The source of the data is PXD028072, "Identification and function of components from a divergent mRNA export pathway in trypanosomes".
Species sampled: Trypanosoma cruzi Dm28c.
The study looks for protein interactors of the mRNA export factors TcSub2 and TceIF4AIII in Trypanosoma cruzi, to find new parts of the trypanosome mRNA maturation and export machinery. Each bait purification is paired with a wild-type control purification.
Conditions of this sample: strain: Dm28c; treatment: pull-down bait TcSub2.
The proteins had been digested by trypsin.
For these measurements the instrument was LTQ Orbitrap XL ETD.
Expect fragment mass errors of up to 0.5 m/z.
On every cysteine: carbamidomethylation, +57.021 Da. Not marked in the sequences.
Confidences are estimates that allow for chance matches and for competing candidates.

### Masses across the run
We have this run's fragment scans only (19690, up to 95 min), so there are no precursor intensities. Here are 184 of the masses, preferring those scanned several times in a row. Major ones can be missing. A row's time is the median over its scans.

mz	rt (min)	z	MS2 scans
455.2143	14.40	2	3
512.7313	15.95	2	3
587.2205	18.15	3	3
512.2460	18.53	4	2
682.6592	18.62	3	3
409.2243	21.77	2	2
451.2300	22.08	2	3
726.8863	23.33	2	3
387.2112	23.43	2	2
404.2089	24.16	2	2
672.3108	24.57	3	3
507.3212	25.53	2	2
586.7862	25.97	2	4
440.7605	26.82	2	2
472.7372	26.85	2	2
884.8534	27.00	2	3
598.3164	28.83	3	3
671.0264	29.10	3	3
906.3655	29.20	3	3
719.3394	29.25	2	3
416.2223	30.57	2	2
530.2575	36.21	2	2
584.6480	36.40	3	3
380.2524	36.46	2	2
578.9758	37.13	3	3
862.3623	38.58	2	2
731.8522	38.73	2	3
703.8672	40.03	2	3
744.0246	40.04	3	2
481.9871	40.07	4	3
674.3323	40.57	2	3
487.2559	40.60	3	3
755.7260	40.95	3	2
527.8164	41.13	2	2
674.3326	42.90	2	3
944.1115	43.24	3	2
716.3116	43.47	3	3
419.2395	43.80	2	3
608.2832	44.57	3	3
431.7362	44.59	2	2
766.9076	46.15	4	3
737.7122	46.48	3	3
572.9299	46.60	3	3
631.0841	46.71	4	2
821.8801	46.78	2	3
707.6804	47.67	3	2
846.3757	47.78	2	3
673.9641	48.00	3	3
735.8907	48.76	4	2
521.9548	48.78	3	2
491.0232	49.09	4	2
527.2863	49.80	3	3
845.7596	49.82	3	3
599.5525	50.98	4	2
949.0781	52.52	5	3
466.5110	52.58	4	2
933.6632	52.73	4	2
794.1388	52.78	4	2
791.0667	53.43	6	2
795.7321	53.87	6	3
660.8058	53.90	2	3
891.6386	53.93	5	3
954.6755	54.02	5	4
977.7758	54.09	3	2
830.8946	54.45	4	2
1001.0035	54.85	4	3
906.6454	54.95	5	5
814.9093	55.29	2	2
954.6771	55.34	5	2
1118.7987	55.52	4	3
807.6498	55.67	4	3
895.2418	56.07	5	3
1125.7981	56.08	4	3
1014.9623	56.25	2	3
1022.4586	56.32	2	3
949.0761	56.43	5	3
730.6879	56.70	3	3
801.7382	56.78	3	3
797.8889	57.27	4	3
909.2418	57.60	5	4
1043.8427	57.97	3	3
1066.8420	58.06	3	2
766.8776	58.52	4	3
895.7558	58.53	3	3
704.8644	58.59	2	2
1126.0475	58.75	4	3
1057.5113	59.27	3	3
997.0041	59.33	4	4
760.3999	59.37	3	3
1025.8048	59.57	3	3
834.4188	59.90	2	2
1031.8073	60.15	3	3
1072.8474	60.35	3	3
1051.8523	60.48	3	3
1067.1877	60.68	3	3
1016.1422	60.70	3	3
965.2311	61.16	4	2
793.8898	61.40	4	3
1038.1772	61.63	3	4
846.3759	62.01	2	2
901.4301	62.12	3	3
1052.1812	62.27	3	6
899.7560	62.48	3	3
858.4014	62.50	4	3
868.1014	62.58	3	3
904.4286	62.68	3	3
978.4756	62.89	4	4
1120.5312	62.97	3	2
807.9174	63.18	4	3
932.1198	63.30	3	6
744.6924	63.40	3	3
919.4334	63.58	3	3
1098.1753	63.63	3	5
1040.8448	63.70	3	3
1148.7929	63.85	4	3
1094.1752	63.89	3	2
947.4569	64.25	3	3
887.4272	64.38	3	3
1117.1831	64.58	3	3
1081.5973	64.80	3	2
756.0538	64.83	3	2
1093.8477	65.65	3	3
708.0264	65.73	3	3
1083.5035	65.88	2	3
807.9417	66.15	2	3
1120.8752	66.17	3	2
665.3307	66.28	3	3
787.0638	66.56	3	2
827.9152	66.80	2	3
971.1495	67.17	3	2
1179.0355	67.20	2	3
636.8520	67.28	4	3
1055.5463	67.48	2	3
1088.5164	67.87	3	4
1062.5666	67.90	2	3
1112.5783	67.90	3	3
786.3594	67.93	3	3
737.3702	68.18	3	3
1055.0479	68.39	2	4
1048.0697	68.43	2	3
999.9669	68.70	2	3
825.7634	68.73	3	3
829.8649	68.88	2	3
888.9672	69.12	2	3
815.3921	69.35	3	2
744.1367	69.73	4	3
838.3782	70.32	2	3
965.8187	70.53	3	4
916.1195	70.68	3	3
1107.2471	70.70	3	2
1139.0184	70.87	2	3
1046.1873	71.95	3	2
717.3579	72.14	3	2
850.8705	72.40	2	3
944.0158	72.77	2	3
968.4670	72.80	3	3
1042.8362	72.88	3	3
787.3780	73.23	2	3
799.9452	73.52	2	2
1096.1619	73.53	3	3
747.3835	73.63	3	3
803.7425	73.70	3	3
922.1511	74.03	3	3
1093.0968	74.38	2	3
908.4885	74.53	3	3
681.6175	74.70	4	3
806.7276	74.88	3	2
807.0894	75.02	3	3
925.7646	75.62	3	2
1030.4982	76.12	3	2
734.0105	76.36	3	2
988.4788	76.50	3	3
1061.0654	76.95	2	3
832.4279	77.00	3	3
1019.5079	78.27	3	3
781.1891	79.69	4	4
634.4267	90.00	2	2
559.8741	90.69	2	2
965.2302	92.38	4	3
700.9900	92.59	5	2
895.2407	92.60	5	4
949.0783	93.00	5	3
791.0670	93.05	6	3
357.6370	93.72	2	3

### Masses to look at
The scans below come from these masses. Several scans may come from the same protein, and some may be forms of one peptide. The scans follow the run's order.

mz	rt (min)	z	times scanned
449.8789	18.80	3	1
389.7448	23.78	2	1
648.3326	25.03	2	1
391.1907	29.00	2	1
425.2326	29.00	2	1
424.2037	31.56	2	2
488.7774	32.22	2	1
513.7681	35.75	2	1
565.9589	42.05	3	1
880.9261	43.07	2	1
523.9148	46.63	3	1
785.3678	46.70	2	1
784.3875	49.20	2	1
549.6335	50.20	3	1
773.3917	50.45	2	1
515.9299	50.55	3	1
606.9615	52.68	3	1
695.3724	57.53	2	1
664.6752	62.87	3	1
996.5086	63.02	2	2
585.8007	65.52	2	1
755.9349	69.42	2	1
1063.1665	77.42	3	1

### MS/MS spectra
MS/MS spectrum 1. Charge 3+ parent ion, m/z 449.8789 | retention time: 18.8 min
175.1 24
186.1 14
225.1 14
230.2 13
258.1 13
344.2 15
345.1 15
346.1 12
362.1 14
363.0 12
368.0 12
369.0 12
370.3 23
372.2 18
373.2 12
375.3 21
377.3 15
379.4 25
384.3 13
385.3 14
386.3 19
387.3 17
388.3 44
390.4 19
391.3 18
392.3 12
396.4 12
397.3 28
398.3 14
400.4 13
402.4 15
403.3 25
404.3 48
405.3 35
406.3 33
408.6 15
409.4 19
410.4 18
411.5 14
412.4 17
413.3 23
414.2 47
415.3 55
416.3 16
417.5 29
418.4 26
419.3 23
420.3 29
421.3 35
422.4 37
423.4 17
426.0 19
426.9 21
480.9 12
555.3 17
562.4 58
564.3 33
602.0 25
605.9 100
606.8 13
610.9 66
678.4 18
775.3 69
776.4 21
Match: HSYGKPNGTCAR, firm
From: 60S ribosomal protein L10 (ECC02_005312, A0A7J6Y4T4)
Annotated peaks:
175.1 24 y1
186.1 14 unknown
225.1 14 b2
230.2 13 unknown
258.1 13 unknown
344.2 15 unknown
345.1 15 unknown
346.1 12 unknown
362.1 14 unknown
363.0 12 unknown
368.0 12 unknown
369.0 12 unknown
370.3 23 unknown
372.2 18 unknown
373.2 12 unknown
375.3 21 unknown
377.3 15 unknown
379.4 25 unknown
384.3 13 unknown
385.3 14 unknown
386.3 19 unknown
387.3 17 unknown
388.3 44 b3 or y7++
390.4 19 unknown
391.3 18 unknown
392.3 12 unknown
396.4 12 unknown
397.3 28 unknown
398.3 14 unknown
400.4 13 unknown
402.4 15 unknown
403.3 25 unknown
404.3 48 y11+++
405.3 35 unknown
406.3 33 unknown
408.6 15 unknown
409.4 19 unknown
410.4 18 unknown
411.5 14 unknown
412.4 17 unknown
413.3 23 unknown
414.2 47 unknown
415.3 55 unknown
416.3 16 unknown
417.5 29 unknown
418.4 26 unknown
419.3 23 unknown
420.3 29 unknown
421.3 35 b8++
422.4 37 unknown
423.4 17 unknown
426.0 19 unknown
426.9 21 unknown
480.9 12 y9++
555.3 17 b5-H2O
562.4 58 y10++
564.3 33 y5
602.0 25 unknown
605.9 100 y11++
606.8 13 unknown
610.9 66 unknown
678.4 18 y6
775.3 69 y7
776.4 21 y7 iso1

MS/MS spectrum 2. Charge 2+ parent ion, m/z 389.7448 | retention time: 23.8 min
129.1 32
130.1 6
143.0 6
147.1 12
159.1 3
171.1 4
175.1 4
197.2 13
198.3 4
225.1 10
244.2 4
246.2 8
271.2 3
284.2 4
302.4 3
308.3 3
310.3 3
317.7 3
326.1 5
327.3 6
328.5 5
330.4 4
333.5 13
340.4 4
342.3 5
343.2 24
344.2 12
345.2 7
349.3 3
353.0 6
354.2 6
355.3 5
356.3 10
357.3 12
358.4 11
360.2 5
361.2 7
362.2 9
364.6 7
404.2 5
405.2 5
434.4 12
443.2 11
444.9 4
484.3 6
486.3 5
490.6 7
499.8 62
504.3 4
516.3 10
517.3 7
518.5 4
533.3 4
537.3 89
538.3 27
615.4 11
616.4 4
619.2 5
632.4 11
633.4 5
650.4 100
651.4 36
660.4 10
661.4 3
Match: no confident match

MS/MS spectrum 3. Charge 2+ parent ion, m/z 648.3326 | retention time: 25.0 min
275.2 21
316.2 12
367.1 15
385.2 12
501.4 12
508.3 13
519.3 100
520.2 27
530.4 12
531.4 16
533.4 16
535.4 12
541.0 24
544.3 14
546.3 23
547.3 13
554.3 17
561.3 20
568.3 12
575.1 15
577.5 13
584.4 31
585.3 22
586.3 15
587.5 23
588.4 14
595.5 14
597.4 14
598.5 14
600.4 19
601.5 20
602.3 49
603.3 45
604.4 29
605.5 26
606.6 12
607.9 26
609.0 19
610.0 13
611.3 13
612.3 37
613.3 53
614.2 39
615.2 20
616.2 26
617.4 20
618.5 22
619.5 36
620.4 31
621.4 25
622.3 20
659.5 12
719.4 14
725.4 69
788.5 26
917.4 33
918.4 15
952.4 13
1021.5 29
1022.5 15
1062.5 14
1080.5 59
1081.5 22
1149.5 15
Match: SKYEELRDAGK, firm
From: 60S ribosomal protein L10 (ECC02_005312, A0A7J6Y4T4)
Annotated peaks:
275.2 21 y3
316.2 12 unknown
367.1 15 unknown
385.2 12 unknown
501.4 12 unknown
508.3 13 b4
519.3 100 unknown
520.2 27 unknown
530.4 12 unknown
531.4 16 unknown
533.4 16 unknown
535.4 12 unknown
541.0 24 unknown
544.3 14 unknown
546.3 23 y5
547.3 13 unknown
554.3 17 unknown
561.3 20 unknown
568.3 12 unknown
575.1 15 unknown
577.5 13 unknown
584.4 31 unknown
585.3 22 unknown
586.3 15 unknown
587.5 23 unknown
588.4 14 unknown
595.5 14 unknown
597.4 14 unknown
598.5 14 unknown
600.4 19 unknown
601.5 20 unknown
602.3 49 unknown
603.3 45 unknown
604.4 29 unknown
605.5 26 unknown
606.6 12 unknown
607.9 26 unknown
609.0 19 unknown
610.0 13 unknown
611.3 13 unknown
612.3 37 unknown
613.3 53 unknown
614.2 39 unknown
615.2 20 unknown
616.2 26 unknown
617.4 20 unknown
618.5 22 unknown
619.5 36 unknown
620.4 31 unknown
621.4 25 unknown
622.3 20 unknown
659.5 12 y6
719.4 14 unknown
725.4 69 unknown
788.5 26 y7
917.4 33 y8
918.4 15 y8 iso1
952.4 13 unknown
1021.5 29 b8
1022.5 15 b8 iso1
1062.5 14 y9-H2O
1080.5 59 y9
1081.5 22 y9 iso1
1149.5 15 b10

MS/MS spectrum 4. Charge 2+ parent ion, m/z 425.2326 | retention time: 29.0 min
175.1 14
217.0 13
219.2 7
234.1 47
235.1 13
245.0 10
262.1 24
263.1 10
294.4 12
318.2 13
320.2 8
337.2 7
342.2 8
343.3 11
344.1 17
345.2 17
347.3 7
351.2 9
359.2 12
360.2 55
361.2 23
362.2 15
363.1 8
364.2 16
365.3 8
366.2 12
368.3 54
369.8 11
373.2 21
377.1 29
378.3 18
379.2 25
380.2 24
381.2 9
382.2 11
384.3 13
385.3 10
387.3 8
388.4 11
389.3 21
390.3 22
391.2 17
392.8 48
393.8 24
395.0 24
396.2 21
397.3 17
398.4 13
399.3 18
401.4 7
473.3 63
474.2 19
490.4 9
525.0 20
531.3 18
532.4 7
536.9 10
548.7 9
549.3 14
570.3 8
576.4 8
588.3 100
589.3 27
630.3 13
Match: NFDIGKR, good
From: 60S ribosomal protein L10 (ECC02_005312, A0A7J6Y4T4)
Annotated peaks:
175.1 14 y1
217.0 13 unknown
219.2 7 unknown
234.1 47 a2
235.1 13 unknown
245.0 10 b2-NH3
262.1 24 b2
263.1 10 unknown
294.4 12 unknown
318.2 13 unknown
320.2 8 unknown
337.2 7 unknown
342.2 8 y3-H2O
343.3 11 unknown
344.1 17 unknown
345.2 17 unknown
347.3 7 unknown
351.2 9 unknown
359.2 12 b3-H2O or y6-H2O++
360.2 55 y3
361.2 23 unknown
362.2 15 unknown
363.1 8 unknown
364.2 16 unknown
365.3 8 unknown
366.2 12 unknown
368.3 54 y6++
369.8 11 unknown
373.2 21 unknown
377.1 29 b3
378.3 18 unknown
379.2 25 unknown
380.2 24 unknown
381.2 9 unknown
382.2 11 unknown
384.3 13 unknown
385.3 10 unknown
387.3 8 unknown
388.4 11 unknown
389.3 21 unknown
390.3 22 unknown
391.2 17 unknown
392.8 48 unknown
393.8 24 unknown
395.0 24 unknown
396.2 21 unknown
397.3 17 unknown
398.4 13 unknown
399.3 18 unknown
401.4 7 unknown
473.3 63 y4
474.2 19 y4 iso1
490.4 9 unknown
525.0 20 unknown
531.3 18 unknown
532.4 7 unknown
536.9 10 unknown
548.7 9 unknown
549.3 14 unknown
570.3 8 unknown
576.4 8 unknown
588.3 100 y5
589.3 27 y5 iso1
630.3 13 unknown

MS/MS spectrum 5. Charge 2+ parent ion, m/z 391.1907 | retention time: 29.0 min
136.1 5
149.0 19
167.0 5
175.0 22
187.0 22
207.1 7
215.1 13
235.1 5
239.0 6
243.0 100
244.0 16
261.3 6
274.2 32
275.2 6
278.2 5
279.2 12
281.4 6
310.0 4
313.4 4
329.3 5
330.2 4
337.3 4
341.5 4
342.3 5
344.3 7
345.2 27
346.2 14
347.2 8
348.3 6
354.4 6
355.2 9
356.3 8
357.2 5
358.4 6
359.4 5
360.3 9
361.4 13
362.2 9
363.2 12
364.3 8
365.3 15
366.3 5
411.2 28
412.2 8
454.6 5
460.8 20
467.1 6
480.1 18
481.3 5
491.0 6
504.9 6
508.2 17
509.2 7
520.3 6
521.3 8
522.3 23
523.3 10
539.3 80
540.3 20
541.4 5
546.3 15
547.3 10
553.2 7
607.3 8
Match: no reliable match

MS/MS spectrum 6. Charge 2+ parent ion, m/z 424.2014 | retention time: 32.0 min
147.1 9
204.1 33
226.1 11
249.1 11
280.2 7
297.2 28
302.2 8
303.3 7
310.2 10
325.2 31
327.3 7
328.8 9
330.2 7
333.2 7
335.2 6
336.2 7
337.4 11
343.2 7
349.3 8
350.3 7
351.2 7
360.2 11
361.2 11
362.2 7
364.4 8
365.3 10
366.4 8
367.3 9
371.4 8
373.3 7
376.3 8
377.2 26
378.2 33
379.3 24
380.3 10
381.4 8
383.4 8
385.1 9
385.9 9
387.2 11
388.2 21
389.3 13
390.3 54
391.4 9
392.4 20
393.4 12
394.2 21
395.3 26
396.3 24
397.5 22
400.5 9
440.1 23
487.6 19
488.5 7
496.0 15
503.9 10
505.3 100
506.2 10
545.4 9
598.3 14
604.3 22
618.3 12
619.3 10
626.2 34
Match: ENVDWGK, firm
From: Phosphoenolpyruvate carboxykinase (ATP), glycosomal (PEPCK, P51058)
Annotated peaks:
147.1 9 y1
204.1 33 y2
226.1 11 b2-H2O
249.1 11 unknown
280.2 7 unknown
297.2 28 unknown
302.2 8 unknown
303.3 7 unknown
310.2 10 unknown
325.2 31 b3-H2O
327.3 7 unknown
328.8 9 unknown
330.2 7 unknown
333.2 7 unknown
335.2 6 unknown
336.2 7 unknown
337.4 11 unknown
343.2 7 b3
349.3 8 unknown
350.3 7 unknown
351.2 7 unknown
360.2 11 unknown
361.2 11 unknown
362.2 7 unknown
364.4 8 unknown
365.3 10 unknown
366.4 8 unknown
367.3 9 unknown
371.4 8 unknown
373.3 7 y3-NH3
376.3 8 unknown
377.2 26 unknown
378.2 33 unknown
379.3 24 unknown
380.3 10 unknown
381.4 8 unknown
383.4 8 unknown
385.1 9 unknown
385.9 9 unknown
387.2 11 unknown
388.2 21 unknown
389.3 13 unknown
390.3 54 y3
391.4 9 y3 iso1
392.4 20 unknown
393.4 12 unknown
394.2 21 unknown
395.3 26 unknown
396.3 24 unknown
397.5 22 unknown
400.5 9 unknown
440.1 23 b4-H2O
487.6 19 unknown
488.5 7 unknown
496.0 15 unknown
503.9 10 unknown
505.3 100 y4
506.2 10 y4 iso1
545.4 9 unknown
598.3 14 unknown
604.3 22 y5
618.3 12 unknown
619.3 10 unknown
626.2 34 b5-H2O

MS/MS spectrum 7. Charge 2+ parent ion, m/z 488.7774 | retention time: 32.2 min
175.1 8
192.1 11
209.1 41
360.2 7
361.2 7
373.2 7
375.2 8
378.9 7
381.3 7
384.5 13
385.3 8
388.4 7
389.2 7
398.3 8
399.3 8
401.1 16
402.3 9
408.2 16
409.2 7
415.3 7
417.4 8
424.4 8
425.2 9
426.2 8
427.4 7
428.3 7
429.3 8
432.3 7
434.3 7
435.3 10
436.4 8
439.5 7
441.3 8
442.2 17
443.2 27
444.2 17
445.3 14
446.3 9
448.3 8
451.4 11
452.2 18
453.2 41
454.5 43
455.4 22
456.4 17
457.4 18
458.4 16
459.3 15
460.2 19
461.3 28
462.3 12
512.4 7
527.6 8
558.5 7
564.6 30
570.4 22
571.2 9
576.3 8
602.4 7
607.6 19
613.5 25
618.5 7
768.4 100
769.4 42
Match: unidentified

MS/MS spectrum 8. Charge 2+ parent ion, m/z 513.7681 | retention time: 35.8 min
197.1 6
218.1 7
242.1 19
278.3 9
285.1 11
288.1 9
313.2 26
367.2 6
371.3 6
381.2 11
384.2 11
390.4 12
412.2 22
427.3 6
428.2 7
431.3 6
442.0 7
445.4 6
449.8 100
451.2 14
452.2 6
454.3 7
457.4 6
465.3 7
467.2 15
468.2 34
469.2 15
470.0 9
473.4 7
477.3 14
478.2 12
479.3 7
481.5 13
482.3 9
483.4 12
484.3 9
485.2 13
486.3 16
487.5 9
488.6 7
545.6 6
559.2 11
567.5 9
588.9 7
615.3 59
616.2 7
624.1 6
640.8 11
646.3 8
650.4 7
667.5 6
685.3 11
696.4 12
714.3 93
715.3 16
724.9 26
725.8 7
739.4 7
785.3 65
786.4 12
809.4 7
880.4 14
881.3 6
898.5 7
Match: GALAVM(+15.99)SYAK, firm
From: Phosphoenolpyruvate carboxykinase (ATP), glycosomal (PEPCK, P51058)
Annotated peaks:
197.1 6 unknown
218.1 7 y2
242.1 19 b3
278.3 9 unknown
285.1 11 a4
288.1 9 unknown
313.2 26 b4
367.2 6 unknown
371.3 6 unknown
381.2 11 y3
384.2 11 a5 or y7-H2O++
390.4 12 unknown
412.2 22 b5
427.3 6 unknown
428.2 7 unknown
431.3 6 unknown
442.0 7 unknown
445.4 6 unknown
449.8 100 y8++
451.2 14 y4-NH3
452.2 6 unknown
454.3 7 unknown
457.4 6 unknown
465.3 7 unknown
467.2 15 unknown
468.2 34 y4
469.2 15 unknown
470.0 9 unknown
473.4 7 unknown
477.3 14 unknown
478.2 12 unknown
479.3 7 unknown
481.5 13 unknown
482.3 9 unknown
483.4 12 unknown
484.3 9 unknown
485.2 13 y9++
486.3 16 unknown
487.5 9 unknown
488.6 7 unknown
545.6 6 unknown
559.2 11 b6
567.5 9 unknown
588.9 7 unknown
615.3 59 y5
616.2 7 y5 iso1
624.1 6 unknown
640.8 11 unknown
646.3 8 b7
650.4 7 unknown
667.5 6 unknown
685.3 11 unknown
696.4 12 unknown
714.3 93 y6
715.3 16 y6 iso1
724.9 26 unknown
725.8 7 unknown
739.4 7 unknown
785.3 65 y7
786.4 12 y7 iso1
809.4 7 b8
880.4 14 b9
881.3 6 unknown
898.5 7 y8

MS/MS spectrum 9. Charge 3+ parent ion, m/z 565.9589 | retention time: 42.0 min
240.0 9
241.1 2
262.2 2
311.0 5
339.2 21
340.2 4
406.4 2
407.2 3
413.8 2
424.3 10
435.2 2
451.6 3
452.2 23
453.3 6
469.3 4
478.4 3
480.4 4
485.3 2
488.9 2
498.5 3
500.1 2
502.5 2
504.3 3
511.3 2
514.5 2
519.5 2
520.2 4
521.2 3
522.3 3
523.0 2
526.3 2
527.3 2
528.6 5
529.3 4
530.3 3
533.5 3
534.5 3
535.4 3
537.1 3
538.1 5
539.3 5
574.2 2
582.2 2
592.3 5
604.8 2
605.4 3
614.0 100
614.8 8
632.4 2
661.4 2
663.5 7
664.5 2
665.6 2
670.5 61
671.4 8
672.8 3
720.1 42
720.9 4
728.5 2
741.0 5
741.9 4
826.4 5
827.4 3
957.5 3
Match: EQVILGTEYAGEMKK, firm
From: Phosphoenolpyruvate carboxykinase (ATP), glycosomal (PEPCK, P51058)
Annotated peaks:
240.0 9 b2-H2O
241.1 2 unknown
262.2 2 unknown
311.0 5 unknown
339.2 21 b3-H2O
340.2 4 unknown
406.4 2 y3
407.2 3 unknown
413.8 2 unknown
424.3 10 unknown
435.2 2 unknown
451.6 3 unknown
452.2 23 b4-H2O
453.3 6 unknown
469.3 4 unknown
478.4 3 y8++
480.4 4 unknown
485.3 2 unknown
488.9 2 unknown
498.5 3 unknown
500.1 2 unknown
502.5 2 unknown
504.3 3 unknown
511.3 2 unknown
514.5 2 unknown
519.5 2 unknown
520.2 4 unknown
521.2 3 unknown
522.3 3 unknown
523.0 2 unknown
526.3 2 unknown
527.3 2 unknown
528.6 5 unknown
529.3 4 unknown
530.3 3 unknown
533.5 3 unknown
534.5 3 unknown
535.4 3 y4
537.1 3 unknown
538.1 5 unknown
539.3 5 unknown
574.2 2 unknown
582.2 2 unknown
592.3 5 y5
604.8 2 unknown
605.4 3 unknown
614.0 100 y11++
614.8 8 unknown
632.4 2 unknown
661.4 2 unknown
663.5 7 y6
664.5 2 y6 iso1
665.6 2 unknown
670.5 61 y12++
671.4 8 unknown
672.8 3 unknown
720.1 42 y13++
720.9 4 unknown
728.5 2 unknown
741.0 5 unknown
741.9 4 unknown
826.4 5 y7
827.4 3 y7 iso1
957.5 3 unknown

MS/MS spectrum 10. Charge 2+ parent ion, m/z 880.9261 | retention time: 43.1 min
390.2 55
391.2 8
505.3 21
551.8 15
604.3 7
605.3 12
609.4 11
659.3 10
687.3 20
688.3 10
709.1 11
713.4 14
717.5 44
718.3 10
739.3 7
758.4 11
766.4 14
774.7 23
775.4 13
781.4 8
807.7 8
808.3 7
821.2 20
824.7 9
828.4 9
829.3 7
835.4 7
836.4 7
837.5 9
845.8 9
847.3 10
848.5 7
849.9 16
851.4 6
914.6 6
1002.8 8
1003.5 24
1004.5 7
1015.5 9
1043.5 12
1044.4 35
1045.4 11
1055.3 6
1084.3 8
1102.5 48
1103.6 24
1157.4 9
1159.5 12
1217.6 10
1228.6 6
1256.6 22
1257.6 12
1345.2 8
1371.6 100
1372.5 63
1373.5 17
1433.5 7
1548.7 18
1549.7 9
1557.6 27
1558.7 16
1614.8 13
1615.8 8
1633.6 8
Relative to scan 6, the neutral mass is about 913.45 Da heavier. Shared peaks include scan 6's y3, y4 and y5. Shifted by that mass: scan 6's b3 to 1256.6 (b11 here).
Match: IVDTDDVRENVDWGK, firm
From: Phosphoenolpyruvate carboxykinase (ATP), glycosomal (PEPCK, P51058)
Annotated peaks:
390.2 55 y3
391.2 8 y3 iso1
505.3 21 y4
551.8 15 y9++
604.3 7 y5
605.3 12 unknown
609.4 11 y10++
659.3 10 b6
687.3 20 unknown
688.3 10 unknown
709.1 11 unknown
713.4 14 unknown
717.5 44 y12++
718.3 10 unknown
739.3 7 unknown
758.4 11 b7
766.4 14 unknown
774.7 23 unknown
775.4 13 unknown
781.4 8 unknown
807.7 8 unknown
808.3 7 unknown
821.2 20 unknown
824.7 9 unknown
828.4 9 unknown
829.3 7 unknown
835.4 7 unknown
836.4 7 unknown
837.5 9 unknown
845.8 9 unknown
847.3 10 y7
848.5 7 unknown
849.9 16 unknown
851.4 6 unknown
914.6 6 b8
1002.8 8 unknown
1003.5 24 y8
1004.5 7 y8 iso1
1015.5 9 a9
1043.5 12 b9
1044.4 35 unknown
1045.4 11 unknown
1055.3 6 unknown
1084.3 8 unknown
1102.5 48 y9
1103.6 24 y9 iso1
1157.4 9 b10
1159.5 12 unknown
1217.6 10 y10
1228.6 6 a11
1256.6 22 b11
1257.6 12 b11 iso1
1345.2 8 unknown
1371.6 100 b12
1372.5 63 b12 iso1
1373.5 17 unknown
1433.5 7 y12
1548.7 18 y13
1549.7 9 y13 iso1
1557.6 27 b13
1558.7 16 b13 iso1
1614.8 13 b14
1615.8 8 b14 iso1
1633.6 8 unknown

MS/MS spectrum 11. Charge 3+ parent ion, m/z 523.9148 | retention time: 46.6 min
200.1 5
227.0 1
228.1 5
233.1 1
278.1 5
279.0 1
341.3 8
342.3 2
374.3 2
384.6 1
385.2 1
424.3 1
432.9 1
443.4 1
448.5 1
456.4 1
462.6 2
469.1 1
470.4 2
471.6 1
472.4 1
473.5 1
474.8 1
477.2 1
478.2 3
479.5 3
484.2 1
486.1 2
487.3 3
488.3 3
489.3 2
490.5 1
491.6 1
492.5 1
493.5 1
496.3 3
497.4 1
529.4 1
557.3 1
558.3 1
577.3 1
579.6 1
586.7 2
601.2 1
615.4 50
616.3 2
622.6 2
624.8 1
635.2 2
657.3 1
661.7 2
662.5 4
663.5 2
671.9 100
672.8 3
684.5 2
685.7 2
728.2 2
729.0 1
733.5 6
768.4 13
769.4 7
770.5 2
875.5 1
Match: NLIGDDEHVWTDR, firm
From: Phosphoenolpyruvate carboxykinase (ATP), glycosomal (PEPCK, P51058)
Annotated peaks:
200.1 5 a2
227.0 1 unknown
228.1 5 b2
233.1 1 unknown
278.1 5 unknown
279.0 1 unknown
341.3 8 b3
342.3 2 unknown
374.3 2 unknown
384.6 1 unknown
385.2 1 unknown
424.3 1 unknown
432.9 1 unknown
443.4 1 unknown
448.5 1 unknown
456.4 1 unknown
462.6 2 unknown
469.1 1 unknown
470.4 2 unknown
471.6 1 unknown
472.4 1 unknown
473.5 1 unknown
474.8 1 unknown
477.2 1 unknown
478.2 3 unknown
479.5 3 unknown
484.2 1 unknown
486.1 2 unknown
487.3 3 unknown
488.3 3 unknown
489.3 2 unknown
490.5 1 unknown
491.6 1 unknown
492.5 1 unknown
493.5 1 unknown
496.3 3 b5-NH3
497.4 1 b5-NH3 iso1
529.4 1 unknown
557.3 1 unknown
558.3 1 unknown
577.3 1 unknown
579.6 1 unknown
586.7 2 y9++
601.2 1 unknown
615.4 50 y10++
616.3 2 unknown
622.6 2 unknown
624.8 1 unknown
635.2 2 unknown
657.3 1 unknown
661.7 2 unknown
662.5 4 unknown
663.5 2 unknown
671.9 100 y11++
672.8 3 unknown
684.5 2 unknown
685.7 2 unknown
728.2 2 unknown
729.0 1 unknown
733.5 6 unknown
768.4 13 unknown
769.4 7 unknown
770.5 2 unknown
875.5 1 unknown

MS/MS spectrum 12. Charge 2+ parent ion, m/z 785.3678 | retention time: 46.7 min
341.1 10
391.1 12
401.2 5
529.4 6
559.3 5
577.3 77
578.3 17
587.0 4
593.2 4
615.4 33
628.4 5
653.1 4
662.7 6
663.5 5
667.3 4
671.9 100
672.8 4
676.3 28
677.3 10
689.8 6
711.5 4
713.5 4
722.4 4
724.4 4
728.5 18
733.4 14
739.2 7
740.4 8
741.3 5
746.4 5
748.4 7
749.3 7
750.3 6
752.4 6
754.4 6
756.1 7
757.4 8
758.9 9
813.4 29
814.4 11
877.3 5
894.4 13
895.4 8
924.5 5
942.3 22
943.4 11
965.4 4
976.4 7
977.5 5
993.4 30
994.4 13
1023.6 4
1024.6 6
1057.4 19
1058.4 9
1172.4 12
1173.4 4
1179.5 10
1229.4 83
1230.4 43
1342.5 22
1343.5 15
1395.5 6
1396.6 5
Same neutral mass as scan 11, in a different charge state and at about the same time. The peaks in common include that scan's b3, y10++ and y11++.
Match: NLIGDDEHVWTDR, firm
From: Phosphoenolpyruvate carboxykinase (ATP), glycosomal (PEPCK, P51058)
Annotated peaks:
341.1 10 b3
391.1 12 y3
401.2 5 unknown
529.4 6 y8++
559.3 5 unknown
577.3 77 y4
578.3 17 y4 iso1
587.0 4 unknown
593.2 4 unknown
615.4 33 y10++
628.4 5 b6
653.1 4 unknown
662.7 6 unknown
663.5 5 unknown
667.3 4 unknown
671.9 100 y11++
672.8 4 unknown
676.3 28 y5
677.3 10 y5 iso1
689.8 6 unknown
711.5 4 unknown
713.5 4 unknown
722.4 4 unknown
724.4 4 unknown
728.5 18 y12++
733.4 14 unknown
739.2 7 unknown
740.4 8 b7-NH3
741.3 5 b7-NH3 iso1
746.4 5 unknown
748.4 7 unknown
749.3 7 unknown
750.3 6 unknown
752.4 6 unknown
754.4 6 unknown
756.1 7 unknown
757.4 8 b7
758.9 9 unknown
813.4 29 y6
814.4 11 y6 iso1
877.3 5 b8-NH3
894.4 13 b8
895.4 8 b8 iso1
924.5 5 y7-H2O
942.3 22 y7
943.4 11 y7 iso1
965.4 4 a9
976.4 7 b9-NH3
977.5 5 b9-NH3 iso1
993.4 30 b9
994.4 13 b9 iso1
1023.6 4 unknown
1024.6 6 unknown
1057.4 19 y8
1058.4 9 y8 iso1
1172.4 12 y9
1173.4 4 y9 iso1
1179.5 10 b10
1229.4 83 y10
1230.4 43 y10 iso1
1342.5 22 y11
1343.5 15 y11 iso1
1395.5 6 b12
1396.6 5 b12 iso1

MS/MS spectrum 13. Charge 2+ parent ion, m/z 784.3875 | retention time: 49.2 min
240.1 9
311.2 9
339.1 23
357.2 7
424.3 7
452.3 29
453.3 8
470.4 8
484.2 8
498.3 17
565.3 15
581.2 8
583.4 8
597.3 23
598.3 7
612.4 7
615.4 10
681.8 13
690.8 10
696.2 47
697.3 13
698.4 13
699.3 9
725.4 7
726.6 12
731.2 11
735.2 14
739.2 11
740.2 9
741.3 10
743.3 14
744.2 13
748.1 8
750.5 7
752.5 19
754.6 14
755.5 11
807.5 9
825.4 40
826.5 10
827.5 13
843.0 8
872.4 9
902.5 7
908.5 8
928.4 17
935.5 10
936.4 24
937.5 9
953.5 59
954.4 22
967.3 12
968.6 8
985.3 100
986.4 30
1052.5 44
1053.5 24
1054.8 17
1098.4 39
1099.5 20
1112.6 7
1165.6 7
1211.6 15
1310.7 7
Match: EQVILGTEYAGEMK, firm
From: Phosphoenolpyruvate carboxykinase (ATP), glycosomal (PEPCK, P51058)
Annotated peaks:
240.1 9 b2-H2O
311.2 9 unknown
339.1 23 b3-H2O
357.2 7 b3
424.3 7 unknown
452.3 29 b4-H2O
453.3 8 unknown
470.4 8 b4
484.2 8 unknown
498.3 17 unknown
565.3 15 b5-H2O
581.2 8 unknown
583.4 8 b5
597.3 23 unknown
598.3 7 unknown
612.4 7 a6
615.4 10 unknown
681.8 13 unknown
690.8 10 unknown
696.2 47 unknown
697.3 13 unknown
698.4 13 unknown
699.3 9 unknown
725.4 7 unknown
726.6 12 unknown
731.2 11 unknown
735.2 14 unknown
739.2 11 unknown
740.2 9 unknown
741.3 10 b7
743.3 14 unknown
744.2 13 unknown
748.1 8 unknown
750.5 7 unknown
752.5 19 unknown
754.6 14 unknown
755.5 11 unknown
807.5 9 unknown
825.4 40 unknown
826.5 10 unknown
827.5 13 y7
843.0 8 unknown
872.4 9 unknown
902.5 7 unknown
908.5 8 unknown
928.4 17 y8
935.5 10 unknown
936.4 24 unknown
937.5 9 unknown
953.5 59 unknown
954.4 22 unknown
967.3 12 y9-H2O
968.6 8 unknown
985.3 100 y9
986.4 30 y9 iso1
1052.5 44 unknown
1053.5 24 unknown
1054.8 17 unknown
1098.4 39 y10
1099.5 20 y10 iso1
1112.6 7 unknown
1165.6 7 unknown
1211.6 15 y11
1310.7 7 y12

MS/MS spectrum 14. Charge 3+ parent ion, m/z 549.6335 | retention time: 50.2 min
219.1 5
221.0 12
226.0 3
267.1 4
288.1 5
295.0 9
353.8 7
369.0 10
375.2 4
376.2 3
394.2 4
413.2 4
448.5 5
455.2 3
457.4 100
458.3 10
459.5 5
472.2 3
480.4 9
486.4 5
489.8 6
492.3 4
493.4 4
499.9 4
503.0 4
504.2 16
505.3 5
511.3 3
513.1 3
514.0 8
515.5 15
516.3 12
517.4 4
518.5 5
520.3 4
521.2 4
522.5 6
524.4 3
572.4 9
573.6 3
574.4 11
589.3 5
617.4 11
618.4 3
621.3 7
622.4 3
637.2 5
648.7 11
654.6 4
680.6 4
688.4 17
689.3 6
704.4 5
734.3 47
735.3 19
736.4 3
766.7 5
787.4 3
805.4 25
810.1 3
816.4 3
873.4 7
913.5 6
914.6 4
Match: TREAYIPQALESLR, firm
From: 60S ribosomal protein L10 (ECC02_005312, A0A7J6Y4T4)
Annotated peaks:
219.1 5 unknown
221.0 12 unknown
226.0 3 unknown
267.1 4 unknown
288.1 5 y2
295.0 9 unknown
353.8 7 unknown
369.0 10 unknown
375.2 4 y3
376.2 3 unknown
394.2 4 unknown
413.2 4 unknown
448.5 5 unknown
455.2 3 unknown
457.4 100 y8++
458.3 10 unknown
459.5 5 unknown
472.2 3 unknown
480.4 9 b8++
486.4 5 unknown
489.8 6 unknown
492.3 4 unknown
493.4 4 unknown
499.9 4 unknown
503.0 4 unknown
504.2 16 y4
505.3 5 y4 iso1
511.3 3 unknown
513.1 3 unknown
514.0 8 y9++
515.5 15 unknown
516.3 12 unknown
517.4 4 unknown
518.5 5 unknown
520.3 4 unknown
521.2 4 unknown
522.5 6 unknown
524.4 3 unknown
572.4 9 b10++
573.6 3 unknown
574.4 11 unknown
589.3 5 unknown
617.4 11 y5
618.4 3 y5 iso1
621.3 7 b5
622.4 3 b5 iso1
637.2 5 unknown
648.7 11 unknown
654.6 4 unknown
680.6 4 unknown
688.4 17 y6
689.3 6 y6 iso1
704.4 5 unknown
734.3 47 b6
735.3 19 b6 iso1
736.4 3 unknown
766.7 5 unknown
787.4 3 unknown
805.4 25 unknown
810.1 3 unknown
816.4 3 y7
873.4 7 unknown
913.5 6 y8
914.6 4 y8 iso1

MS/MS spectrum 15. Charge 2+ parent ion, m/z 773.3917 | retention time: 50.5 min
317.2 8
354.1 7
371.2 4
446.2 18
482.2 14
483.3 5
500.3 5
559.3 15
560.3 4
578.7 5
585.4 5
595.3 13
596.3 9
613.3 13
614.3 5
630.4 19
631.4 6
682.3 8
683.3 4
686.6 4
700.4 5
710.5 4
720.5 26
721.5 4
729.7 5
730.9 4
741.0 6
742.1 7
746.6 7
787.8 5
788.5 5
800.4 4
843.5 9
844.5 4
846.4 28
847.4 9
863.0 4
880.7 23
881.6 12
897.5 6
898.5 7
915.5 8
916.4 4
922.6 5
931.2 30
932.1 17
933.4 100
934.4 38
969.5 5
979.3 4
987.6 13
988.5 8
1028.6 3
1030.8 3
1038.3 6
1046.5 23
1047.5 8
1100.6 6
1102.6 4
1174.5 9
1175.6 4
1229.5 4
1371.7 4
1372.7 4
Match: ELEQISSEALEAAR, firm
From: 60S ribosomal protein L10 (ECC02_005312, A0A7J6Y4T4)
Annotated peaks:
317.2 8 y3
354.1 7 b3-H2O
371.2 4 unknown
446.2 18 y4
482.2 14 b4-H2O
483.3 5 unknown
500.3 5 b4
559.3 15 y5
560.3 4 y5 iso1
578.7 5 unknown
585.4 5 a5
595.3 13 b5-H2O
596.3 9 unknown
613.3 13 b5
614.3 5 b5 iso1
630.4 19 y6
631.4 6 y6 iso1
682.3 8 b6-H2O
683.3 4 unknown
686.6 4 unknown
700.4 5 b6
710.5 4 unknown
720.5 26 unknown
721.5 4 unknown
729.7 5 unknown
730.9 4 unknown
741.0 6 unknown
742.1 7 unknown
746.6 7 unknown
787.8 5 unknown
788.5 5 unknown
800.4 4 unknown
843.5 9 unknown
844.5 4 unknown
846.4 28 y8
847.4 9 y8 iso1
863.0 4 unknown
880.7 23 unknown
881.6 12 unknown
897.5 6 unknown
898.5 7 b8-H2O
915.5 8 y9-H2O
916.4 4 unknown
922.6 5 unknown
931.2 30 unknown
932.1 17 unknown
933.4 100 y9
934.4 38 y9 iso1
969.5 5 b9-H2O
979.3 4 unknown
987.6 13 b9
988.5 8 b9 iso1
1028.6 3 y10-H2O
1030.8 3 unknown
1038.3 6 unknown
1046.5 23 y10
1047.5 8 y10 iso1
1100.6 6 b10
1102.6 4 unknown
1174.5 9 y11
1175.6 4 y11 iso1
1229.5 4 b11
1371.7 4 b13
1372.7 4 b13 iso1

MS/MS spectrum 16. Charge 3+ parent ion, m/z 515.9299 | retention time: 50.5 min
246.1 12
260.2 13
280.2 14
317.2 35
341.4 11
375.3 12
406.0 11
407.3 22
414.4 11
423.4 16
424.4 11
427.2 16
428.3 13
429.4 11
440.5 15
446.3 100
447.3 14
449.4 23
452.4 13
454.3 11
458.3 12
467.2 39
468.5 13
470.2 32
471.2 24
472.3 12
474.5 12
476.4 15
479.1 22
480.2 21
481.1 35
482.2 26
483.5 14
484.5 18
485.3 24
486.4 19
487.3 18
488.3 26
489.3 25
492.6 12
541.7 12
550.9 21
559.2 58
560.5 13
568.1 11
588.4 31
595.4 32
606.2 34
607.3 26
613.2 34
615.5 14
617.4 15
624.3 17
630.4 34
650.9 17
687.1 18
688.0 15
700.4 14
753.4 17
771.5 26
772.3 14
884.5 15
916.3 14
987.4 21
Same neutral mass as scan 15, at another charge and at about the same time. The peaks in common include that scan's b5, b9, y3, y4, y5 and y6.
Match: ELEQISSEALEAAR, firm
From: 60S ribosomal protein L10 (ECC02_005312, A0A7J6Y4T4)
Annotated peaks:
246.1 12 y2
260.2 13 unknown
280.2 14 unknown
317.2 35 y3
341.4 11 unknown
375.3 12 unknown
406.0 11 unknown
407.3 22 unknown
414.4 11 unknown
423.4 16 unknown
424.4 11 unknown
427.2 16 unknown
428.3 13 unknown
429.4 11 unknown
440.5 15 unknown
446.3 100 y4
447.3 14 y4 iso1
449.4 23 unknown
452.4 13 unknown
454.3 11 unknown
458.3 12 unknown
467.2 39 y9++
468.5 13 unknown
470.2 32 unknown
471.2 24 unknown
472.3 12 unknown
474.5 12 unknown
476.4 15 unknown
479.1 22 unknown
480.2 21 unknown
481.1 35 unknown
482.2 26 unknown
483.5 14 unknown
484.5 18 unknown
485.3 24 b9-H2O++
486.4 19 unknown
487.3 18 unknown
488.3 26 unknown
489.3 25 unknown
492.6 12 unknown
541.7 12 unknown
550.9 21 b10++
559.2 58 y5
560.5 13 unknown
568.1 11 unknown
588.4 31 unknown
595.4 32 unknown
606.2 34 b11-H2O++
607.3 26 unknown
613.2 34 b5
615.5 14 b11++
617.4 15 unknown
624.3 17 unknown
630.4 34 y6
650.9 17 b12++
687.1 18 unknown
688.0 15 unknown
700.4 14 unknown
753.4 17 unknown
771.5 26 unknown
772.3 14 unknown
884.5 15 unknown
916.3 14 b8
987.4 21 b9

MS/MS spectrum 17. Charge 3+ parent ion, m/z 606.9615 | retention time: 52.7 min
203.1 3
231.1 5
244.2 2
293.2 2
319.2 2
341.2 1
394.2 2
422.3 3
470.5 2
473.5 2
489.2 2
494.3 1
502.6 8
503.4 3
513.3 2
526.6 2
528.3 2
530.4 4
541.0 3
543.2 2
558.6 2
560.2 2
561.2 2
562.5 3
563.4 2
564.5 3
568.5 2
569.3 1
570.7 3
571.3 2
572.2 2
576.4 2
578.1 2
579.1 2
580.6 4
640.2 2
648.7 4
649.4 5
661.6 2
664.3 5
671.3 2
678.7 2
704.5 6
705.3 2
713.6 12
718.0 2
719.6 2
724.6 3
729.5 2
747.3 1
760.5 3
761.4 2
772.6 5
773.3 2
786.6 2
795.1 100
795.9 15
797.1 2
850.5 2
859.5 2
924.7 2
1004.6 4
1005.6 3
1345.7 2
Match: TEYEEYPGWGLHIPK, firm
From: a variant or close relative of Phosphoenolpyruvate carboxykinase (ATP), glycosomal (PEPCK, P51058)
Annotated peaks:
203.1 3 a2
231.1 5 b2
244.2 2 unknown
293.2 2 unknown
319.2 2 unknown
341.2 1 unknown
394.2 2 unknown
422.3 3 unknown
470.5 2 unknown
473.5 2 unknown
489.2 2 unknown
494.3 1 unknown
502.6 8 y9++
503.4 3 unknown
513.3 2 unknown
526.6 2 unknown
528.3 2 unknown
530.4 4 y13+++
541.0 3 unknown
543.2 2 unknown
558.6 2 unknown
560.2 2 unknown
561.2 2 unknown
562.5 3 unknown
563.4 2 unknown
564.5 3 unknown
568.5 2 unknown
569.3 1 unknown
570.7 3 unknown
571.3 2 unknown
572.2 2 unknown
576.4 2 unknown
578.1 2 unknown
579.1 2 unknown
580.6 4 unknown
640.2 2 unknown
648.7 4 y11++
649.4 5 unknown
661.6 2 unknown
664.3 5 y6
671.3 2 unknown
678.7 2 unknown
704.5 6 y12-H2O++
705.3 2 unknown
713.6 12 y12++
718.0 2 unknown
719.6 2 unknown
724.6 3 unknown
729.5 2 unknown
747.3 1 unknown
760.5 3 unknown
761.4 2 unknown
772.6 5 unknown
773.3 2 unknown
786.6 2 unknown
795.1 100 y13++
795.9 15 unknown
797.1 2 unknown
850.5 2 y7
859.5 2 y14++
924.7 2 unknown
1004.6 4 y9
1005.6 3 y9 iso1
1345.7 2 unknown

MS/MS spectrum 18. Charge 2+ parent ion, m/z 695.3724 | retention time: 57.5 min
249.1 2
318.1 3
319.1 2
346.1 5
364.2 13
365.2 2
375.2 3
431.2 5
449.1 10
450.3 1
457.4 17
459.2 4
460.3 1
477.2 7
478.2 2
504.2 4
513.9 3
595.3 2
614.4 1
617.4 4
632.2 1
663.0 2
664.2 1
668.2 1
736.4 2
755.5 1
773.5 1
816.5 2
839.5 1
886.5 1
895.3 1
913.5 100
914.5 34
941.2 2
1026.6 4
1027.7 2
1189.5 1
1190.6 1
Compared with scan 14, the neutral mass is about 257.15 Da lighter. Recurring here: that scan's y3, y4, y5, y7, y8, y8++ and y9++. Shifted by that mass: that scan's b5 to 364.2 (b3 here), b6 to 477.2 (b4 here).
Match: EAYIPQALESLR, firm
From: 60S ribosomal protein L10 (ECC02_005312, A0A7J6Y4T4)
Annotated peaks:
249.1 2 unknown
318.1 3 unknown
319.1 2 unknown
346.1 5 b3-H2O
364.2 13 b3
365.2 2 b3 iso1
375.2 3 y3
431.2 5 unknown
449.1 10 a4
450.3 1 unknown
457.4 17 y8++
459.2 4 b4-H2O
460.3 1 b4-H2O iso1
477.2 7 b4
478.2 2 b4 iso1
504.2 4 y4
513.9 3 y9++
595.3 2 unknown
614.4 1 unknown
617.4 4 y5
632.2 1 unknown
663.0 2 unknown
664.2 1 unknown
668.2 1 unknown
736.4 2 unknown
755.5 1 unknown
773.5 1 unknown
816.5 2 y7
839.5 1 unknown
886.5 1 b8
895.3 1 unknown
913.5 100 y8
914.5 34 y8 iso1
941.2 2 unknown
1026.6 4 y9
1027.7 2 y9 iso1
1189.5 1 unknown
1190.6 1 unknown

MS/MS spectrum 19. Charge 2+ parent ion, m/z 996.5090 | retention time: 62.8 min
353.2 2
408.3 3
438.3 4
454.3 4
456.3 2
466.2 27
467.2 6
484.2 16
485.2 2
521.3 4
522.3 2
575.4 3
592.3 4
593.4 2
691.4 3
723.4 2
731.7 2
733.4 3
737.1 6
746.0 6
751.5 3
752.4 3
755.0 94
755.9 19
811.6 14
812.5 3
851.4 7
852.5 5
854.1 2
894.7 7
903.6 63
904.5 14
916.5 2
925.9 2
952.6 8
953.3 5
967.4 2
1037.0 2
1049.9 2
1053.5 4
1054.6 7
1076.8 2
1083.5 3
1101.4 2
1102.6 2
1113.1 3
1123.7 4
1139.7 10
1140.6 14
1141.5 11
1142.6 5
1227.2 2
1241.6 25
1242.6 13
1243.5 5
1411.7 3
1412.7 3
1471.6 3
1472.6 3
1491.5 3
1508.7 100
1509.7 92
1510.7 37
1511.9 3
Match: ADPSIPGLTSTTCVALNFK, firm
From: Phosphoenolpyruvate carboxykinase (ATP), glycosomal (PEPCK, P51058)
Annotated peaks:
353.2 2 b4-H2O
408.3 3 y3
438.3 4 unknown
454.3 4 unknown
456.3 2 unknown
466.2 27 b5-H2O
467.2 6 unknown
484.2 16 b5
485.2 2 b5 iso1
521.3 4 y4
522.3 2 unknown
575.4 3 y5-NH3
592.3 4 y5
593.4 2 unknown
691.4 3 y6
723.4 2 a8
731.7 2 unknown
733.4 3 b8-H2O
737.1 6 unknown
746.0 6 unknown
751.5 3 b8
752.4 3 unknown
755.0 94 y14++
755.9 19 unknown
811.6 14 y15++
812.5 3 unknown
851.4 7 y7
852.5 5 b9
854.1 2 unknown
894.7 7 unknown
903.6 63 y17++
904.5 14 unknown
916.5 2 unknown
925.9 2 unknown
952.6 8 unknown
953.3 5 unknown
967.4 2 unknown
1037.0 2 unknown
1049.9 2 unknown
1053.5 4 y9
1054.6 7 unknown
1076.8 2 unknown
1083.5 3 unknown
1101.4 2 unknown
1102.6 2 unknown
1113.1 3 unknown
1123.7 4 unknown
1139.7 10 unknown
1140.6 14 y10
1141.5 11 unknown
1142.6 5 unknown
1227.2 2 unknown
1241.6 25 y11
1242.6 13 y11 iso1
1243.5 5 unknown
1411.7 3 y13
1412.7 3 y13 iso1
1471.6 3 b15
1472.6 3 b15 iso1
1491.5 3 unknown
1508.7 100 y14
1509.7 92 y14 iso1
1510.7 37 unknown
1511.9 3 unknown

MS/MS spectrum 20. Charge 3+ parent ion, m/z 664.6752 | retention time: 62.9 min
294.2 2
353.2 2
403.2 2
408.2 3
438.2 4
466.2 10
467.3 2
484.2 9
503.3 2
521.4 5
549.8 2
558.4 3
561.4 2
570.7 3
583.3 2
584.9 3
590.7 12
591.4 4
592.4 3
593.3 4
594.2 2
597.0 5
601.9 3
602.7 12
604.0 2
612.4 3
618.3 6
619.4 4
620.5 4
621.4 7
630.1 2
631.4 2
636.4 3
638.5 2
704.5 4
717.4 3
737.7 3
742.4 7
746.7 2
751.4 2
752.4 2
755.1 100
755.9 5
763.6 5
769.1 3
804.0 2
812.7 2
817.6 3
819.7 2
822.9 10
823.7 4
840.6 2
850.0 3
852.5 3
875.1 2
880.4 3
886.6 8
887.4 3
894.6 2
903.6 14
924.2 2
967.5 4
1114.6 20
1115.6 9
The same neutral mass as scan 19, at another charge and at about the same time. The peaks in common include that scan's b5, b8, b9, y3, y4, y14++ and y17++.
Match: ADPSIPGLTSTTCVALNFK, firm
From: Phosphoenolpyruvate carboxykinase (ATP), glycosomal (PEPCK, P51058)
Annotated peaks:
294.2 2 y2
353.2 2 b4-H2O
403.2 2 unknown
408.2 3 y3
438.2 4 unknown
466.2 10 b5-H2O
467.3 2 b5-H2O iso1
484.2 9 b5
503.3 2 unknown
521.4 5 y4
549.8 2 unknown
558.4 3 unknown
561.4 2 unknown
570.7 3 unknown
583.3 2 unknown
584.9 3 unknown
590.7 12 unknown
591.4 4 unknown
592.4 3 unknown
593.3 4 unknown
594.2 2 unknown
597.0 5 unknown
601.9 3 unknown
602.7 12 unknown
604.0 2 unknown
612.4 3 unknown
618.3 6 unknown
619.4 4 unknown
620.5 4 unknown
621.4 7 unknown
630.1 2 unknown
631.4 2 unknown
636.4 3 unknown
638.5 2 unknown
704.5 4 unknown
717.4 3 unknown
737.7 3 unknown
742.4 7 unknown
746.7 2 unknown
751.4 2 b8
752.4 2 unknown
755.1 100 y14++
755.9 5 unknown
763.6 5 unknown
769.1 3 unknown
804.0 2 unknown
812.7 2 unknown
817.6 3 unknown
819.7 2 unknown
822.9 10 unknown
823.7 4 unknown
840.6 2 unknown
850.0 3 unknown
852.5 3 b9
875.1 2 unknown
880.4 3 unknown
886.6 8 unknown
887.4 3 unknown
894.6 2 unknown
903.6 14 y17++
924.2 2 unknown
967.5 4 unknown
1114.6 20 unknown
1115.6 9 unknown

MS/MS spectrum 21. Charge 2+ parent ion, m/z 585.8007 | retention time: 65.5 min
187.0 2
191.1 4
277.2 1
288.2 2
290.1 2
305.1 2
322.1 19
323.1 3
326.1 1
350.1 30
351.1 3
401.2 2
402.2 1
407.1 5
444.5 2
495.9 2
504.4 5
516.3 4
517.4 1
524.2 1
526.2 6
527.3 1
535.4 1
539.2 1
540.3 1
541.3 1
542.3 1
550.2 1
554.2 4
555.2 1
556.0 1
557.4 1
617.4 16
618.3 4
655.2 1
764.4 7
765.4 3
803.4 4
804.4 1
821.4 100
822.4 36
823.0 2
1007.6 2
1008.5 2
Match: YWGFTDILR, firm
From: 60S ribosomal protein L10 (ECC02_005312, A0A7J6Y4T4)
Annotated peaks:
187.0 2 unknown
191.1 4 unknown
277.2 1 unknown
288.2 2 y2
290.1 2 unknown
305.1 2 unknown
322.1 19 a2
323.1 3 unknown
326.1 1 unknown
350.1 30 b2
351.1 3 b2 iso1
401.2 2 y3
402.2 1 unknown
407.1 5 b3
444.5 2 unknown
495.9 2 unknown
504.4 5 y8++
516.3 4 y4
517.4 1 y4 iso1
524.2 1 unknown
526.2 6 a4
527.3 1 unknown
535.4 1 unknown
539.2 1 unknown
540.3 1 unknown
541.3 1 unknown
542.3 1 unknown
550.2 1 unknown
554.2 4 b4
555.2 1 b4 iso1
556.0 1 unknown
557.4 1 unknown
617.4 16 y5
618.3 4 y5 iso1
655.2 1 unknown
764.4 7 y6
765.4 3 y6 iso1
803.4 4 y7-H2O
804.4 1 unknown
821.4 100 y7
822.4 36 y7 iso1
823.0 2 unknown
1007.6 2 unknown
1008.5 2 unknown

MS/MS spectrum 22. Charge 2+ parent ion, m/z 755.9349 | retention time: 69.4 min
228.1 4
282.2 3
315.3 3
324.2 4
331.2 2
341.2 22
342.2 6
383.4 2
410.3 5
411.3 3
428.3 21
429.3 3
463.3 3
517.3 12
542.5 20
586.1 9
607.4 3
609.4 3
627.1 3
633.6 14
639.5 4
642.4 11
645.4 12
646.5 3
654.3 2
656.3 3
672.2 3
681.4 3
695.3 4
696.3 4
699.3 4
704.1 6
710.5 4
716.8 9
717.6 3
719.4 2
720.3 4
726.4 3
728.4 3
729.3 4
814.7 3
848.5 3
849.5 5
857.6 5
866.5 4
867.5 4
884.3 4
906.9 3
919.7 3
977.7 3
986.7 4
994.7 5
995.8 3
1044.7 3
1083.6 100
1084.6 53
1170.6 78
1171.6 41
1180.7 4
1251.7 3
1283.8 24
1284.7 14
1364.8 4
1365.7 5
Match: NLLSPELVQWALK, firm
From: Phosphoenolpyruvate carboxykinase (ATP), glycosomal (PEPCK, P51058)
Annotated peaks:
228.1 4 b2
282.2 3 unknown
315.3 3 unknown
324.2 4 b3-NH3
331.2 2 y3
341.2 22 b3
342.2 6 unknown
383.4 2 unknown
410.3 5 b4-H2O
411.3 3 unknown
428.3 21 b4
429.3 3 unknown
463.3 3 unknown
517.3 12 y4
542.5 20 y9++
586.1 9 y10++
607.4 3 unknown
609.4 3 unknown
627.1 3 unknown
633.6 14 y11-H2O++
639.5 4 unknown
642.4 11 y11++
645.4 12 y5
646.5 3 y5 iso1
654.3 2 b6
656.3 3 unknown
672.2 3 unknown
681.4 3 unknown
695.3 4 unknown
696.3 4 unknown
699.3 4 unknown
704.1 6 unknown
710.5 4 unknown
716.8 9 unknown
717.6 3 unknown
719.4 2 unknown
720.3 4 unknown
726.4 3 unknown
728.4 3 unknown
729.3 4 unknown
814.7 3 unknown
848.5 3 b8-H2O
849.5 5 b8-NH3
857.6 5 y7
866.5 4 b8
867.5 4 unknown
884.3 4 unknown
906.9 3 unknown
919.7 3 unknown
977.7 3 unknown
986.7 4 y8
994.7 5 b9
995.8 3 b9 iso1
1044.7 3 unknown
1083.6 100 y9
1084.6 53 y9 iso1
1170.6 78 y10
1171.6 41 y10 iso1
1180.7 4 b10
1251.7 3 b11
1283.8 24 y11
1284.7 14 y11 iso1
1364.8 4 b12
1365.7 5 b12 iso1

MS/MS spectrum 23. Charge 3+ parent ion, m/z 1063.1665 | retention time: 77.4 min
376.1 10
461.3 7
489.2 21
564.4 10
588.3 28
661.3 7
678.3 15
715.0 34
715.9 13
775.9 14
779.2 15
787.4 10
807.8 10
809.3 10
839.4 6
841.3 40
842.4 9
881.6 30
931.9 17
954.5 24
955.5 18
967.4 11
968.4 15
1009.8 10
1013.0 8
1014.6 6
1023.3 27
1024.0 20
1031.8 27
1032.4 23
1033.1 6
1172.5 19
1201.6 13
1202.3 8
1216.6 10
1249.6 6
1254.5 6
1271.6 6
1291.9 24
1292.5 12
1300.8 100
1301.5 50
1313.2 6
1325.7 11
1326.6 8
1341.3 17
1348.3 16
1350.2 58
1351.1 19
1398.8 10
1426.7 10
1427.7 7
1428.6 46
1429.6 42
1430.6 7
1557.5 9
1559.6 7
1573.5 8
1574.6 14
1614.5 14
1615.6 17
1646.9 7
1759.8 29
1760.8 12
Match: DM(+15.99)LIVPTPEELATFGEPDYVIYNAGECK, firm
From: Phosphoenolpyruvate carboxykinase (ATP), glycosomal (PEPCK, P51058)
Annotated peaks:
376.1 10 b3
461.3 7 a4
489.2 21 b4
564.4 10 y5
588.3 28 b5
661.3 7 y6-NH3
678.3 15 y6
715.0 34 y12++
715.9 13 unknown
775.9 14 unknown
779.2 15 unknown
787.4 10 b14++
807.8 10 y14++
809.3 10 unknown
839.4 6 unknown
841.3 40 y7
842.4 9 y7 iso1
881.6 30 y15++
931.9 17 y16++
954.5 24 y8
955.5 18 y8 iso1
967.4 11 y17++
968.4 15 unknown
1009.8 10 unknown
1013.0 8 unknown
1014.6 6 unknown
1023.3 27 unknown
1024.0 20 y18++
1031.8 27 unknown
1032.4 23 unknown
1033.1 6 unknown
1172.5 19 unknown
1201.6 13 y21++
1202.3 8 unknown
1216.6 10 y10
1249.6 6 unknown
1254.5 6 b11
1271.6 6 unknown
1291.9 24 unknown
1292.5 12 unknown
1300.8 100 y23++
1301.5 50 unknown
1313.2 6 unknown
1325.7 11 b12
1326.6 8 b12 iso1
1341.3 17 y24-H2O++
1348.3 16 b24++
1350.2 58 y24++
1351.1 19 unknown
1398.8 10 unknown
1426.7 10 b13
1427.7 7 b13 iso1
1428.6 46 y12
1429.6 42 y12 iso1
1430.6 7 unknown
1557.5 9 unknown
1559.6 7 unknown
1573.5 8 unknown
1574.6 14 unknown
1614.5 14 unknown
1615.6 17 unknown
1646.9 7 unknown
1759.8 29 b16
1760.8 12 b16 iso1

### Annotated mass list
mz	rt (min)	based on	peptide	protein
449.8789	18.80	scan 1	HSYGKPNGTCAR	60S ribosomal protein L10 (A0A7J6Y4T4)
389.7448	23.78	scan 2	unknown	-
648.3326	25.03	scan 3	SKYEELRDAGK	60S ribosomal protein L10 (A0A7J6Y4T4)
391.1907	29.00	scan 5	unknown	-
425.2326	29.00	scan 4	NFDIGKR	60S ribosomal protein L10 (A0A7J6Y4T4)
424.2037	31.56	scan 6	ENVDWGK	PEPCK
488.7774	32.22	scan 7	unknown	-
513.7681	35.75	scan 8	GALAVM(+15.99)SYAK	PEPCK
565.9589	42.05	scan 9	EQVILGTEYAGEMKK	PEPCK
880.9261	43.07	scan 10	IVDTDDVRENVDWGK	PEPCK
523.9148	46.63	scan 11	NLIGDDEHVWTDR	PEPCK
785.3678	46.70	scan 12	NLIGDDEHVWTDR	PEPCK
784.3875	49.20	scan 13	EQVILGTEYAGEMK	PEPCK
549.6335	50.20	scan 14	TREAYIPQALESLR	60S ribosomal protein L10 (A0A7J6Y4T4)
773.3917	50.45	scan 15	ELEQISSEALEAAR	60S ribosomal protein L10 (A0A7J6Y4T4)
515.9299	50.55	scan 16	ELEQISSEALEAAR	60S ribosomal protein L10 (A0A7J6Y4T4)
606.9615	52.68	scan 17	TEYEEYPGWGLHIPK	a variant or close relative of PEPCK
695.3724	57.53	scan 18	EAYIPQALESLR	60S ribosomal protein L10 (A0A7J6Y4T4)
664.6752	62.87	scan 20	ADPSIPGLTSTTCVALNFK	PEPCK
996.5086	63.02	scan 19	ADPSIPGLTSTTCVALNFK	PEPCK
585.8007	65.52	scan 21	YWGFTDILR	60S ribosomal protein L10 (A0A7J6Y4T4)
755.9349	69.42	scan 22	NLLSPELVQWALK	PEPCK
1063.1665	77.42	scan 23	DM(+15.99)LIVPTPEELATFGEPDYVIYNAGECK	PEPCK

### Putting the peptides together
- Scans 1, 3, 4, 14, 15, 16, 18 and 21: 7 peptides of 60S ribosomal protein L10 (ECC02_005312, A0A7J6Y4T4). These scans cover residues 75-81, 98-111, 159-170, 182-195 and 212-231 of its 255 residues.
- Scans 6, 8, 9, 10, 11, 12, 13, 17, 19, 20, 22 and 23: 10 peptides of Phosphoenolpyruvate carboxykinase (ATP), glycosomal (PEPCK, P51058) or of its close relatives.